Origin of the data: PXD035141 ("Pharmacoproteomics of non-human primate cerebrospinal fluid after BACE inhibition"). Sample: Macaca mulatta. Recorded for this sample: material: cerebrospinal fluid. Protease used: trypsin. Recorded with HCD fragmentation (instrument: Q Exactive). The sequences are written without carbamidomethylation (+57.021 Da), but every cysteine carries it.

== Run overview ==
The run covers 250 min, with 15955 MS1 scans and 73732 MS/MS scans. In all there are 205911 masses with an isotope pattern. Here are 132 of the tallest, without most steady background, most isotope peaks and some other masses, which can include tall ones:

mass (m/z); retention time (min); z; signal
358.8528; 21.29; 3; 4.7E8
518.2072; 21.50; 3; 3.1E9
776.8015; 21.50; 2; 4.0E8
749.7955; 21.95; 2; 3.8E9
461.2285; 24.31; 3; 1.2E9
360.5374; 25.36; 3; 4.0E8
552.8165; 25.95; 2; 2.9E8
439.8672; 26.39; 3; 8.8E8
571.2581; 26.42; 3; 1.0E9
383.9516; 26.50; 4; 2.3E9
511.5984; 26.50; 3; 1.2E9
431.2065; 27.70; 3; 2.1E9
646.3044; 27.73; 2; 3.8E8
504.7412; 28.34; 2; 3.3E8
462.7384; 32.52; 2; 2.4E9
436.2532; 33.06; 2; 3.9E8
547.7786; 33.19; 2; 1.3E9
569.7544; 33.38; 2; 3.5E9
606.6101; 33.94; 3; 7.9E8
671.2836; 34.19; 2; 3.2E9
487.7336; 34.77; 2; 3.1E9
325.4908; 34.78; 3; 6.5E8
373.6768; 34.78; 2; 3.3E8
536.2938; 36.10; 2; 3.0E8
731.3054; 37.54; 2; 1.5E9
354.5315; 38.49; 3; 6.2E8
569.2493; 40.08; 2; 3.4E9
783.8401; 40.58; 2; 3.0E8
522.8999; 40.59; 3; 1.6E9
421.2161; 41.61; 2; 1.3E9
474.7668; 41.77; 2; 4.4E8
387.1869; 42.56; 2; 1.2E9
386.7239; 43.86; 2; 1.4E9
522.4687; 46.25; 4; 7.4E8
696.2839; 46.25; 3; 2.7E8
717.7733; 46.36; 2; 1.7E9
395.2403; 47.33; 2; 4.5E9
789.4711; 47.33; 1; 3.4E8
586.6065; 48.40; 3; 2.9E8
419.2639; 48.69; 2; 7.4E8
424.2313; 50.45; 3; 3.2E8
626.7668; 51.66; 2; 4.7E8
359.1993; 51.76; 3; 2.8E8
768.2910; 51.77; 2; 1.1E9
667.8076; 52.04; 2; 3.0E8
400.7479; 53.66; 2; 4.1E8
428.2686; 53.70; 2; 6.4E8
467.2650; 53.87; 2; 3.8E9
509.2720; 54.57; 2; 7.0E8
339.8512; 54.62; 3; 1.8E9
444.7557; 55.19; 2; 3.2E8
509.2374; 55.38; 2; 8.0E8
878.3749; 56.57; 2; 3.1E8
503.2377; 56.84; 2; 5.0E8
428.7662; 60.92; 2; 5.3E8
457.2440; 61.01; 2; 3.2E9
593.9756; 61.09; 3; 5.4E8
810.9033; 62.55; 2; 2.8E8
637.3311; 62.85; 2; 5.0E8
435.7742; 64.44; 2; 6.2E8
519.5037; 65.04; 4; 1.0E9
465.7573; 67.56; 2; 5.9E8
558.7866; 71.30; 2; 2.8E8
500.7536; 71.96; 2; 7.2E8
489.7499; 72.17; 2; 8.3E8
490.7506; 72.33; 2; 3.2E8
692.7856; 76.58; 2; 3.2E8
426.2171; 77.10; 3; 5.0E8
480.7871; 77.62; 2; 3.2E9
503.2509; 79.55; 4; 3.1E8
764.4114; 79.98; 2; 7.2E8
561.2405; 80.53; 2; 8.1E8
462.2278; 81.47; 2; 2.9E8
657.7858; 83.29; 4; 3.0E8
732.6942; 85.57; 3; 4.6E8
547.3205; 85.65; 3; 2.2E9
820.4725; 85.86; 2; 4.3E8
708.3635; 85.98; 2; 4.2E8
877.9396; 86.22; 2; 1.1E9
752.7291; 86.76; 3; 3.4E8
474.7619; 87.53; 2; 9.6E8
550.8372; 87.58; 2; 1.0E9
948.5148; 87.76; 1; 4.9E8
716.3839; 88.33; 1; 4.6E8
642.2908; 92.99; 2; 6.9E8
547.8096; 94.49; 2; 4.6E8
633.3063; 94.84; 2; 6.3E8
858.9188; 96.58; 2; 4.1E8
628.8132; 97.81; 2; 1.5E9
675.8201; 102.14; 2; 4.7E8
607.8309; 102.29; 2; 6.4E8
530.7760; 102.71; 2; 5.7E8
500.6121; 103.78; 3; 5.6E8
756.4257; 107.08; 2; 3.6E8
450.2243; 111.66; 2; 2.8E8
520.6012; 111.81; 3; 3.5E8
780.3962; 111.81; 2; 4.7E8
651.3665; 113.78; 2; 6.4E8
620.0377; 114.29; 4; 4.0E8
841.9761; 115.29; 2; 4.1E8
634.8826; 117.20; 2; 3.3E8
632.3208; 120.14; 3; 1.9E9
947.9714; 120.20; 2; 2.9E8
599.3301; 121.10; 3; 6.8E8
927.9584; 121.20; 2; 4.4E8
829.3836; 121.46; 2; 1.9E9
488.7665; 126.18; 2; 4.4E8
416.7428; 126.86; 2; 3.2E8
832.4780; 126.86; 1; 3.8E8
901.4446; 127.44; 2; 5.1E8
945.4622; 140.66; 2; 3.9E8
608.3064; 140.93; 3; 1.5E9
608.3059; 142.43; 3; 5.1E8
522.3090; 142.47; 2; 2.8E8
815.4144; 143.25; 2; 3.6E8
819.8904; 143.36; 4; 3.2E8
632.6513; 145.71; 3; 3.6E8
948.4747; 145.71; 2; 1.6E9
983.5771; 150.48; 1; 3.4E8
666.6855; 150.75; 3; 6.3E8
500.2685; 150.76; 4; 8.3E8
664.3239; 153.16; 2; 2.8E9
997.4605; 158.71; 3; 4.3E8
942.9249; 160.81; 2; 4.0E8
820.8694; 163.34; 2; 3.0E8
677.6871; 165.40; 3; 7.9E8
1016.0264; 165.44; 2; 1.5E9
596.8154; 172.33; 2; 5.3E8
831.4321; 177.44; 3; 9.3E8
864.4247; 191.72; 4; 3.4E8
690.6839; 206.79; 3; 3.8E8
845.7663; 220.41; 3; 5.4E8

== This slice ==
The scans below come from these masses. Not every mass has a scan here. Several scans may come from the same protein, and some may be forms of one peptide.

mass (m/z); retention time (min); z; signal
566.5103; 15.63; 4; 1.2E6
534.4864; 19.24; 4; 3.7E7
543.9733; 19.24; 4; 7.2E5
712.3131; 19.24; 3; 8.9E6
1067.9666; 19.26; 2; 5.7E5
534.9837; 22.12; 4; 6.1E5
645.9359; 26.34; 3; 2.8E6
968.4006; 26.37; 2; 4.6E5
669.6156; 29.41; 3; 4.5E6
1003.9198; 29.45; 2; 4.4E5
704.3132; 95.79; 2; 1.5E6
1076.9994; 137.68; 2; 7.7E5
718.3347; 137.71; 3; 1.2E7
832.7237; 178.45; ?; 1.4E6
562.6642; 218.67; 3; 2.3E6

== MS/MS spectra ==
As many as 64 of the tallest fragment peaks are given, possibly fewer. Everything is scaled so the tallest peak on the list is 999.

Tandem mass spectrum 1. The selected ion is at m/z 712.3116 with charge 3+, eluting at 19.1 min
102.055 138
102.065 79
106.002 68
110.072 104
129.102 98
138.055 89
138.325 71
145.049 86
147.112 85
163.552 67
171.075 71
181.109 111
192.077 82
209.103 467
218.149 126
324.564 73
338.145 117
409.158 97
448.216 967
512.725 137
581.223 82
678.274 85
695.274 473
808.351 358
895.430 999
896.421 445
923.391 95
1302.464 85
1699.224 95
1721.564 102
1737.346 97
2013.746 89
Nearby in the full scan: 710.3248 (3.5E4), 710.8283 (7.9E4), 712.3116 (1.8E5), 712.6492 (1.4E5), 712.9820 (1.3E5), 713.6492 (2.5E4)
Candidate sequences:
* AHENENIDTSEPGEHQEAK	secure
Source protein: SPARC-like protein 1 (SPARCL1, A0A5F7ZW39)
Assigned peaks:
| m/z | ion |
|---|---|
| 895.43 | y8 |
| 448.22 | y8^2 |
| 695.27 | b6 |
| 209.10 | b2 |
| 808.35 | b7 |
| 102.06 | imm E |
| 512.73 | b9^2 |
| 218.15 | y2 |
| 338.15 | b3 |
| 181.11 | a2 |
| 110.07 | imm H |
| 129.10 | y1-18 |
| 923.39 | b8 |
| 147.11 | y1 |
| 581.22 | b5 |

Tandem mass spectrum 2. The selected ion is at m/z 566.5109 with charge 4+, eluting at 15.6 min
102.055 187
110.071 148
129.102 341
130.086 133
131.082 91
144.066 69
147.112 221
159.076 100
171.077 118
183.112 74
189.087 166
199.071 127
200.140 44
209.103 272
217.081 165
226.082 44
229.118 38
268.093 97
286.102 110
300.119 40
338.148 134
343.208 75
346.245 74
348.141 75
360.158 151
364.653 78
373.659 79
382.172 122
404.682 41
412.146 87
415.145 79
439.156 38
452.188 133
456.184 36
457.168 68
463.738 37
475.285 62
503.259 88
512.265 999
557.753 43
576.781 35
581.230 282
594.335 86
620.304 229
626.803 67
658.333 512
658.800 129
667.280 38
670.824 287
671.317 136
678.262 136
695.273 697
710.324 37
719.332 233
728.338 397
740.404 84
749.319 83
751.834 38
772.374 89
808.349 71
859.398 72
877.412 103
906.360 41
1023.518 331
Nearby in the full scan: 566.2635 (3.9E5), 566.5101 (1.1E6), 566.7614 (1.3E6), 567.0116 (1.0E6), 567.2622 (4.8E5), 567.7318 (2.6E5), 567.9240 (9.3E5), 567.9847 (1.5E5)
Relative to scan 1, this peptide measures about 128.10 Da heavier. The peaks in common include scan 1's b2, b3, b5, b6, b7 and y1. Shifted by that mass, divided by the ion's charge: that scan's y2 to 346.25 (y3 here), y8 to 1023.52 (y9 here), y8^2 to 512.27 (y9^2 here).
Candidate sequences:
* AHENENIDTSEPGEHQEAKK	secure
Source protein: SPARC-like protein 1 (SPARCL1, A0A5F7ZW39)
Assigned peaks:
| m/z | ion |
|---|---|
| 512.27 | y9^2 |
| 695.27 | b6 |
| 728.34 | y13^2 |
| 129.10 | y1-18 |
| 1023.52 | y9 |
| 670.82 | y12^2 |
| 581.23 | b5 |
| 209.10 | b2 |
| 719.33 | y13-18^2 |
| 620.30 | y11^2 |
| 147.11 | y1 |
| 102.06 | imm E |
| 189.09 | int. TS |
| 217.08 | int. DT |
| 110.07 | imm H |
| 338.15 | b3 |
| 130.09 | y1-17 |
| 452.19 | b4 |
| 199.07 | int. DT-18 |
| 171.08 | int. TS-18 |
| 503.26 | y9-18^2 |
| 740.40 | y6 |
| 348.14 | b6^2 |
| 346.25 | y3 |
| 808.35 | b7 |
| 475.29 | y4 |
| 200.14 | int. AK |
| 404.68 | b7^2 |
| 906.36 | b8-17 |
| 667.28 | a6 |
| 229.12 | int. ID |
| 463.74 | y8^2 |
| 576.78 | y10^2 |

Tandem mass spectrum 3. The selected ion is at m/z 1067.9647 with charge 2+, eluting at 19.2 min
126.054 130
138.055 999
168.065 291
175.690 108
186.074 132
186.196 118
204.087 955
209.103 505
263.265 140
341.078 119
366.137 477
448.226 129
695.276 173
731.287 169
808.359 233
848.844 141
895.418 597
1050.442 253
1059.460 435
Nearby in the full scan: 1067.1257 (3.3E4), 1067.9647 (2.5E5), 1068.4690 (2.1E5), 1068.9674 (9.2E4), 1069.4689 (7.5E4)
The same neutral mass as scan 1, at another charge and at about the same time. Shared peaks include that scan's b2, b6, b7 and y8.
Candidate sequences:
* AHENENIDTSEPGEHQEAK	uncertain
Source protein: SPARC-like protein 1 (SPARCL1, A0A5F7ZW39), if the peptide is right
Assigned peaks:
| m/z | ion |
|---|---|
| 895.42 | y8 |
| 209.10 | b2 |
| 1059.46 | p-17^2 |
| 808.36 | b7 |
| 695.28 | b6 |

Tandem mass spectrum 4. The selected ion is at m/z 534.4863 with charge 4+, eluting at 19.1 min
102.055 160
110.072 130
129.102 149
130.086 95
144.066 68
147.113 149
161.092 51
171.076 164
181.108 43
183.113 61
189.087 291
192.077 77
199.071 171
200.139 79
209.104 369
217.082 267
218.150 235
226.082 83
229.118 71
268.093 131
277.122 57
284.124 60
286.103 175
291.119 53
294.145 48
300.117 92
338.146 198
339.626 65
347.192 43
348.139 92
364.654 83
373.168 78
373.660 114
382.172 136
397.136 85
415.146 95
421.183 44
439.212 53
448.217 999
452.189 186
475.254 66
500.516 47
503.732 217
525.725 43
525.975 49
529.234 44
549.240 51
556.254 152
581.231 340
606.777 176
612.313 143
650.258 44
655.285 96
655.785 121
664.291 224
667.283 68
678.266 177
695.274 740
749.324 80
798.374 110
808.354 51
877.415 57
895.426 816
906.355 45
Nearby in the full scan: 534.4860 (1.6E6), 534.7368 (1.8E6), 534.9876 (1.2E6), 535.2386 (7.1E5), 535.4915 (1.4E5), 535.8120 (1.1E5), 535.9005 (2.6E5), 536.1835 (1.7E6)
Same neutral mass as scan 1, at another charge and at about the same time. Recurring here: that scan's b3, b5, b6, b7, y1, y2, y8 and y8^2.
Candidate sequences:
* AHENENIDTSEPGEHQEAK	secure
Source protein: SPARC-like protein 1 (SPARCL1, A0A5F7ZW39)
Assigned peaks:
| m/z | ion |
|---|---|
| 448.22 | y8^2 |
| 895.43 | y8 |
| 695.27 | b6 |
| 209.10 | b2 |
| 581.23 | b5 |
| 189.09 | int. TS |
| 217.08 | int. DT |
| 218.15 | y2 |
| 664.29 | y12^2 |
| 503.73 | y9-18^2 |
| 338.15 | b3 |
| 452.19 | b4 |
| 606.78 | y11^2 |
| 199.07 | int. DT-18 |
| 171.08 | int. TS-18 |
| 102.06 | imm E |
| 556.25 | y10^2 |
| 129.10 | y1-18 |
| 147.11 | y1 |
| 612.31 | y5 |
| 110.07 | imm H |
| 655.79 | y12-18^2+i |
| 798.37 | y7 |
| 655.29 | y12-18^2 |
| 130.09 | y1-17 |
| 348.14 | b6^2 |
| 200.14 | y2-18 |
| 229.12 | int. ID |
| 667.28 | a6 |
| 475.25 | y4 |
| 339.63 | b6-17^2 |
| 284.12 | int. EPG |
| 877.42 | y8-18 |
| 439.21 | y8-18^2 |
| 291.12 | b5^2 |
| 161.09 | int. TS-28 |
| 808.35 | b7 |
| 549.24 | int. PGEHQ |
| 906.36 | b8-17 |
| 421.18 | int. PGEH |
| 181.11 | a2 |
| 347.19 | y3 |

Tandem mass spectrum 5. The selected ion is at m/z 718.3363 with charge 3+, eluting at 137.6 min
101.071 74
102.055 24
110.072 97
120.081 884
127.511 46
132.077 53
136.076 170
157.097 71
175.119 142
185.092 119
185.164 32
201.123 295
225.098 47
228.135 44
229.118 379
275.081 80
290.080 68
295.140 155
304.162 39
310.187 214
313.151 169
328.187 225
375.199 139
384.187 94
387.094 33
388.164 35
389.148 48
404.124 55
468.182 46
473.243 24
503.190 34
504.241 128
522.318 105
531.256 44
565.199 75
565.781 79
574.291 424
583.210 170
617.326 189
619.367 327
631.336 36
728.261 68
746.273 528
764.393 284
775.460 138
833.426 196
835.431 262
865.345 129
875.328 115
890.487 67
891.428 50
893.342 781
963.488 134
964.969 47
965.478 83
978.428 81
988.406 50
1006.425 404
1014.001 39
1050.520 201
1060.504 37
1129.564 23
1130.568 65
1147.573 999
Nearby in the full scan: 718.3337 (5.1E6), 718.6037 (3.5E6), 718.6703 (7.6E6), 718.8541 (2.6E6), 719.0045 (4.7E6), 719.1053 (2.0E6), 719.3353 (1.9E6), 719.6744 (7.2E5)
Candidate sequences:
* HSAGDDYFIPSQAFLEAER	secure
Source protein: SPARC-like protein 1 (SPARCL1, A0A5F7ZW39)
Assigned peaks:
| m/z | ion |
|---|---|
| 1147.57 | y10 |
| 120.08 | imm F |
| 893.34 | b8 |
| 746.27 | b7 |
| 574.29 | y10^2 |
| 1006.43 | b9 |
| 764.39 | y6 |
| 835.43 | y7 |
| 1050.52 | y9 |
| 617.33 | y5 |
| 136.08 | imm Y |
| 583.21 | b6 |
| 313.15 | int. PSQ |
| 295.14 | int. PSQ-18 |
| 175.12 | y1 |
| 375.20 | y3 |
| 963.49 | y8 |
| 865.35 | a8 |
| 504.24 | y4 |
| 185.09 | int. PS |
| 875.33 | b8-18 |
| 110.07 | imm H |
| 384.19 | int. PSQA |
| 978.43 | a9 |
| 565.78 | y10-17^2 |
| 565.20 | b6-18 |
| 101.07 | imm Q |
| 157.10 | int. PS-28 |
| 728.26 | b7-18 |
| 225.10 | b2 |
| 468.18 | b5 |
| 531.26 | int. PSQAF |
| 304.16 | y2 |
| 102.06 | imm E |
| 473.24 | y8-18^2 |
| 1129.56 | y10-18 |

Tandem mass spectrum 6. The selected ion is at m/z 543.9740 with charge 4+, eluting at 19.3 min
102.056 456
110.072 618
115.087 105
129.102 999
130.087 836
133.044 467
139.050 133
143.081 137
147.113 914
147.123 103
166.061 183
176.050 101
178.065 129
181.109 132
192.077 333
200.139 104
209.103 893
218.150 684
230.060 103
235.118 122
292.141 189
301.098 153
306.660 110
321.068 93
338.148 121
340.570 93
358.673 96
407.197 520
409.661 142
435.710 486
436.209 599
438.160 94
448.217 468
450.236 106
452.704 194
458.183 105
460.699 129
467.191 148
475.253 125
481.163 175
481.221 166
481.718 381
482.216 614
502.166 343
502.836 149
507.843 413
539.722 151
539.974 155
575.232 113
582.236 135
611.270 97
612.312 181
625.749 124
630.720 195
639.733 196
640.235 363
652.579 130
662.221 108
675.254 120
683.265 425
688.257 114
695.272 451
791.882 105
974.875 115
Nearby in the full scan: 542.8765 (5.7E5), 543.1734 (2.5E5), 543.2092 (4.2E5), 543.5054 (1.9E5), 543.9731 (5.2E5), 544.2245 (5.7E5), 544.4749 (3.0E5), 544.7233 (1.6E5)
Relative to scan 4, this peptide measures about 37.95 Da heavier. Shared peaks include scan 4's b2, b3, b6, y1, y2, y4, y5 and y8^2. Moved by the same mass, divided by the ion's charge: that scan's y10^2 to 575.23, y11^2 to 625.75, y12^2 to 683.27.
Candidate sequences:
* AHENENIDTSEPGEHQEAK + a calcium ion in place of two protons (+37.947 Da) (site open)	probable
Source protein: SPARC-like protein 1 (SPARCL1, A0A5F7ZW39)
Assigned peaks:
| m/z | ion |
|---|---|
| 129.10 | y1-18 |
| 147.11 | y1 |
| 209.10 | b2 |
| 130.09 | y1-17 |
| 218.15 | y2 |
| 110.07 | imm H |
| 448.22 | y8^2 |
| 102.06 | imm E |
| 695.27 | b6 |
| 683.27 | y12^2 |
| 639.73 | b11^2 |
| 630.72 | b11-18^2 |
| 612.31 | y5 |
| 539.97 | p-17^4+i |
| 539.72 | p-17^4 |
| 181.11 | a2 |
| 652.58 | b17^3 |
| 475.25 | y4 |
| 625.75 | y11^2 |
| 338.15 | b3 |
| 688.26 | b12^2 |
| 575.23 | y10^2 |
| 306.66 | y5^2 |
| 200.14 | y2-18 |

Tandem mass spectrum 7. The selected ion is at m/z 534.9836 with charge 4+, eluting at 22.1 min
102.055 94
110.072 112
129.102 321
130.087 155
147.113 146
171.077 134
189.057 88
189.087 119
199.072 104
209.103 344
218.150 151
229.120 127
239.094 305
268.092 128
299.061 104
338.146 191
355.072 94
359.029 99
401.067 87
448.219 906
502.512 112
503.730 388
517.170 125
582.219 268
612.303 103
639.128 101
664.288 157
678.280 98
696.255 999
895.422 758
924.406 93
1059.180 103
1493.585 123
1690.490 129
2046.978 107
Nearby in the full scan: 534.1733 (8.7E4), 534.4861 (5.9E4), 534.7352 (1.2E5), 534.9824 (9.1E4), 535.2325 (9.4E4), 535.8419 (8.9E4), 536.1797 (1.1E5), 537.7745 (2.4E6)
Candidate sequences:
* AHEN(deam)ENIDTSEPGEHQEAK via the M+1 peak	favoured
* AHENEN(deam)IDTSEPGEHQEAK via the M+1 peak	outside chance
Source protein: SPARC-like protein 1 (SPARCL1, A0A5F7ZW39)
Assigned peaks, taking the likeliest candidate:
| m/z | ion |
|---|---|
| 696.26 | b6 |
| 448.22 | y8^2 |
| 895.42 | y8 |
| 503.73 | y9-18^2 |
| 209.10 | b2 |
| 129.10 | y1-18 |
| 582.22 | b5 |
| 338.15 | b3 |
| 664.29 | y12^2 |
| 130.09 | y1-17 |
| 218.15 | y2 |
| 147.11 | y1 |
| 171.08 | int. TS-18 |
| 229.12 | y4-18^2 |
| 189.09 | int. TS |
| 110.07 | imm H |
| 612.30 | y5 |
| 678.28 | int. PGEHQE |
| 102.06 | imm E |

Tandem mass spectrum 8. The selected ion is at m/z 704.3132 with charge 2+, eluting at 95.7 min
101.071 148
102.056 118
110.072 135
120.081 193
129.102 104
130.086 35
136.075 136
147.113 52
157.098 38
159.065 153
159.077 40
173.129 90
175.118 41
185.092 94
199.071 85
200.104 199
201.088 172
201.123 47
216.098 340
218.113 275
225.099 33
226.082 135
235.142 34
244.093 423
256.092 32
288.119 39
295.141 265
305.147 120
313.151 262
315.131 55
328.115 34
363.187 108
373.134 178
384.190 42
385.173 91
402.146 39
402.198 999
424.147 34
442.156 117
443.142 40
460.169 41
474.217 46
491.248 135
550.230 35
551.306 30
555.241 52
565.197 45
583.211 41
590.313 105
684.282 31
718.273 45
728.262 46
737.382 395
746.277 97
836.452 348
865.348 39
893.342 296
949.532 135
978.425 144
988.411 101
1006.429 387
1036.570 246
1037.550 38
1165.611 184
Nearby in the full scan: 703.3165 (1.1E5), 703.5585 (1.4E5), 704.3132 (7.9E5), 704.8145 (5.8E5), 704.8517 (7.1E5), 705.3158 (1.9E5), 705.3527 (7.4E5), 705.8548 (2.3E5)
Compared with scan 5, this peptide measures about 745.38 Da lighter. Shared peaks include that scan's b2, b6, b7, b8 and b9. Moved by the same mass: that scan's y8 to 218.11 (y2 here), y9 to 305.15 (y3 here), y10 to 402.20 (y4 here).
Candidate sequences:
* HSAGDDYFIPSQA	secure
Source protein: SPARC-like protein 1 (SPARCL1, A0A5F7ZW39)
Assigned peaks:
| m/z | ion |
|---|---|
| 402.20 | y4 |
| 244.09 | int. AGD |
| 1006.43 | b9 |
| 216.10 | int. SAG |
| 893.34 | b8 |
| 218.11 | y2 |
| 295.14 | int. PSQ-18 |
| 313.15 | int. PSQ |
| 200.10 | y2-18 |
| 120.08 | imm F |
| 201.09 | y2-17 |
| 101.07 | imm Q |
| 136.08 | imm Y |
| 110.07 | imm H |
| 305.15 | y3 |
| 988.41 | b9-18 |
| 746.28 | b7 |
| 385.17 | y4-17 |
| 728.26 | b7-18 |
| 565.20 | b6-18 |
| 384.19 | y4-18 |
| 583.21 | b6 |
| 288.12 | y3-17 |
| 865.35 | a8 |
| 225.10 | b2 |

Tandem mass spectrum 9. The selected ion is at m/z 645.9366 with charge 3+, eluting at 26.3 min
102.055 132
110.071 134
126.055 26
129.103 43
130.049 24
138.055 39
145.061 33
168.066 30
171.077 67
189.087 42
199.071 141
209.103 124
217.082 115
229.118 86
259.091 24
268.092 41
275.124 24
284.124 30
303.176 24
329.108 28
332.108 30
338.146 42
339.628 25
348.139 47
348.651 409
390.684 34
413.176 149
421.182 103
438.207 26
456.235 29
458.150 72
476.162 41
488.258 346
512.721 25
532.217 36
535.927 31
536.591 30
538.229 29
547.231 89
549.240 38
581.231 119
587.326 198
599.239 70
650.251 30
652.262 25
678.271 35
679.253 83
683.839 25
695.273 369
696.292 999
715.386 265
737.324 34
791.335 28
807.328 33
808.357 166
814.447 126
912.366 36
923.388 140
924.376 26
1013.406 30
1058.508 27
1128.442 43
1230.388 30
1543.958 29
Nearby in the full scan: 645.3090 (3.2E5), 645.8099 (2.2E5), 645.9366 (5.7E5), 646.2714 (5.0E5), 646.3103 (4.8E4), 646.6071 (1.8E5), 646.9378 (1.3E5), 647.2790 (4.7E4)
Against scan 1, this peptide measures about 199.12 Da lighter. Shared peaks include scan 1's b2, b3, b5, b6, b7, b8 and b9^2. Moved by the same mass, divided by the ion's charge: scan 1's y8 to 696.29 (y6 here), y8^2 to 348.65 (y6^2 here).
Candidate sequences:
* AHENENIDTSEPGEHQE	secure
Source protein: SPARC-like protein 1 (SPARCL1, A0A5F7ZW39)
Assigned peaks:
| m/z | ion |
|---|---|
| 696.29 | y6 |
| 348.65 | y6^2 |
| 695.27 | b6 |
| 808.36 | b7 |
| 413.18 | y3 |
| 199.07 | int. DT-18 |
| 923.39 | b8 |
| 110.07 | imm H |
| 102.06 | imm E |
| 209.10 | b2 |
| 581.23 | b5 |
| 217.08 | int. DT |
| 421.18 | int. PGEH |
| 547.23 | b10-18^2 |
| 229.12 | int. ID |
| 599.24 | y5 |
| 171.08 | int. TS-18 |
| 348.14 | b6^2 |
| 1128.44 | y10 |
| 189.09 | int. TS |
| 338.15 | b3 |
| 549.24 | int. PGEHQ |
| 912.37 | y8 |
| 807.33 | y7-18 |
| 1013.41 | y9 |
| 284.12 | int. EPG |
| 791.34 | b7-17 |
| 924.38 | y16-17^2 |
| 512.72 | b9^2 |
| 339.63 | b6-17^2 |
| 259.09 | y2-17 |
| 130.05 | y1-18 |

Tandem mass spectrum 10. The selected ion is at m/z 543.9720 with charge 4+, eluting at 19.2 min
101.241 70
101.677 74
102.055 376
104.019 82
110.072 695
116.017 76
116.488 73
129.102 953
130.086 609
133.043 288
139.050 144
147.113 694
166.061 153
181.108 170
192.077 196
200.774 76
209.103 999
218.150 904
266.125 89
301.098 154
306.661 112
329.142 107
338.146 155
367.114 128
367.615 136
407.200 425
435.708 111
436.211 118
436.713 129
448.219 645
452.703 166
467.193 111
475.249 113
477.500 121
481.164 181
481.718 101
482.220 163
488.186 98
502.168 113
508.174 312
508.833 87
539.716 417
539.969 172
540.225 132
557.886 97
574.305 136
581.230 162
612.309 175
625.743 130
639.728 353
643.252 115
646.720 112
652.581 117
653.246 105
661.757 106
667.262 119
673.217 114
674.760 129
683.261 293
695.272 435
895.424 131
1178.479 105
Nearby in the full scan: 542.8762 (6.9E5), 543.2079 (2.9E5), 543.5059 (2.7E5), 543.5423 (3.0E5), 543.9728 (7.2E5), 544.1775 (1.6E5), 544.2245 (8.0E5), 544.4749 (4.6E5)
Same precursor as scan 6 and at about the same time. Shared peaks include scan 6's y1, y2, y4, y5, y5^2, y8^2, y11^2 and y12^2.
Candidate sequences:
* AHENENIDTSEPGEHQEAK + a calcium ion in place of two protons (+37.947 Da) (site open)	probable
Source protein: SPARC-like protein 1 (SPARCL1, A0A5F7ZW39)
Assigned peaks:
| m/z | ion |
|---|---|
| 209.10 | b2 |
| 129.10 | y1-18 |
| 218.15 | y2 |
| 110.07 | imm H |
| 147.11 | y1 |
| 448.22 | y8^2 |
| 130.09 | y1-17 |
| 695.27 | b6 |
| 539.72 | p-17^4 |
| 102.06 | imm E |
| 639.73 | b11^2 |
| 683.26 | y12^2 |
| 612.31 | y5 |
| 539.97 | p-17^4+i |
| 181.11 | a2 |
| 581.23 | b5 |
| 338.15 | b3 |
| 895.42 | y8 |
| 625.74 | y11^2 |
| 674.76 | y12-17^2 |
| 652.58 | b17^3 |
| 475.25 | y4 |
| 306.66 | y5^2 |
| 266.13 | int. HQ |

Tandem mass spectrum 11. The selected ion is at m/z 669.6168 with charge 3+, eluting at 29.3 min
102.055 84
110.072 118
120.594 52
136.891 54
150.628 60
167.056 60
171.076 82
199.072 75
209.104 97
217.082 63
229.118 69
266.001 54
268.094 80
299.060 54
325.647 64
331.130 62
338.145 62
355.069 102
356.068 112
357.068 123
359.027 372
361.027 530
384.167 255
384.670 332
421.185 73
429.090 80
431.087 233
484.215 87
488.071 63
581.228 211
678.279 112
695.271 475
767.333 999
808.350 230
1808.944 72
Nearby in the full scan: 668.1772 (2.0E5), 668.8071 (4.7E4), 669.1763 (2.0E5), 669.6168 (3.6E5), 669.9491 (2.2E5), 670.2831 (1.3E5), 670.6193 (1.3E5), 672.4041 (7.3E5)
Against scan 9, the neutral mass is about 71.04 Da heavier. Shared peaks include scan 9's b2, b3, b5, b6 and b7. Moved by the same mass, divided by the ion's charge: scan 9's y3 to 484.22 (y4 here), y6 to 767.33 (y7 here), y6^2 to 384.17 (y7^2 here).
Candidate sequences:
* AHENENIDTSEPGEHQEA	probable
Source protein: SPARC-like protein 1 (SPARCL1, A0A5F7ZW39)
Assigned peaks:
| m/z | ion |
|---|---|
| 767.33 | y7 |
| 695.27 | b6 |
| 384.17 | y7^2 |
| 808.35 | b7 |
| 581.23 | b5 |
| 110.07 | imm H |
| 678.28 | int. PGEHQE |
| 209.10 | b2 |
| 484.22 | y4 |
| 102.06 | imm E |
| 199.07 | int. DT-18 |
| 229.12 | int. ID |
| 217.08 | int. DT |
| 338.15 | b3 |

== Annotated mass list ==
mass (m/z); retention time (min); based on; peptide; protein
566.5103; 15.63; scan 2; AHENENIDTSEPGEHQEAKK; SPARCL1
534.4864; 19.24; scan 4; AHENENIDTSEPGEHQEAK; SPARCL1
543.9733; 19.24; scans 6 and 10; AHENENIDTSEPGEHQEAK, carrying a calcium ion in place of two protons (+37.947 Da) at an undetermined site; SPARCL1
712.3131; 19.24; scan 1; AHENENIDTSEPGEHQEAK; SPARCL1
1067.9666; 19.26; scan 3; AHENENIDTSEPGEHQEAK (uncertain); SPARCL1, if the peptide is right
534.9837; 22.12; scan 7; AHEN(deam)ENIDTSEPGEHQEAK via the M+1 peak (uncertain); SPARCL1
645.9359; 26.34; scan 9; AHENENIDTSEPGEHQE; SPARCL1
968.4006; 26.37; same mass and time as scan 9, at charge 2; AHENENIDTSEPGEHQE; SPARCL1
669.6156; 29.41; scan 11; AHENENIDTSEPGEHQEA; SPARCL1
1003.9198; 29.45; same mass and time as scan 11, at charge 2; AHENENIDTSEPGEHQEA; SPARCL1
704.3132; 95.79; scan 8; HSAGDDYFIPSQA; SPARCL1
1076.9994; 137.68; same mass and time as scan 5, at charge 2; HSAGDDYFIPSQAFLEAER; SPARCL1
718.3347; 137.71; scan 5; HSAGDDYFIPSQAFLEAER; SPARCL1
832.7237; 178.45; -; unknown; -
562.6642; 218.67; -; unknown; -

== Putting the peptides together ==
- Scans 1, 2, 4, 5, 6, 7, 8, 9, 10 and 11: 6 peptides of SPARC-like protein 1 (SPARCL1, A0A5F7ZW39). These scans cover residues 357-375 and 392-411 of its 666 residues. Scan 3 may belong here too.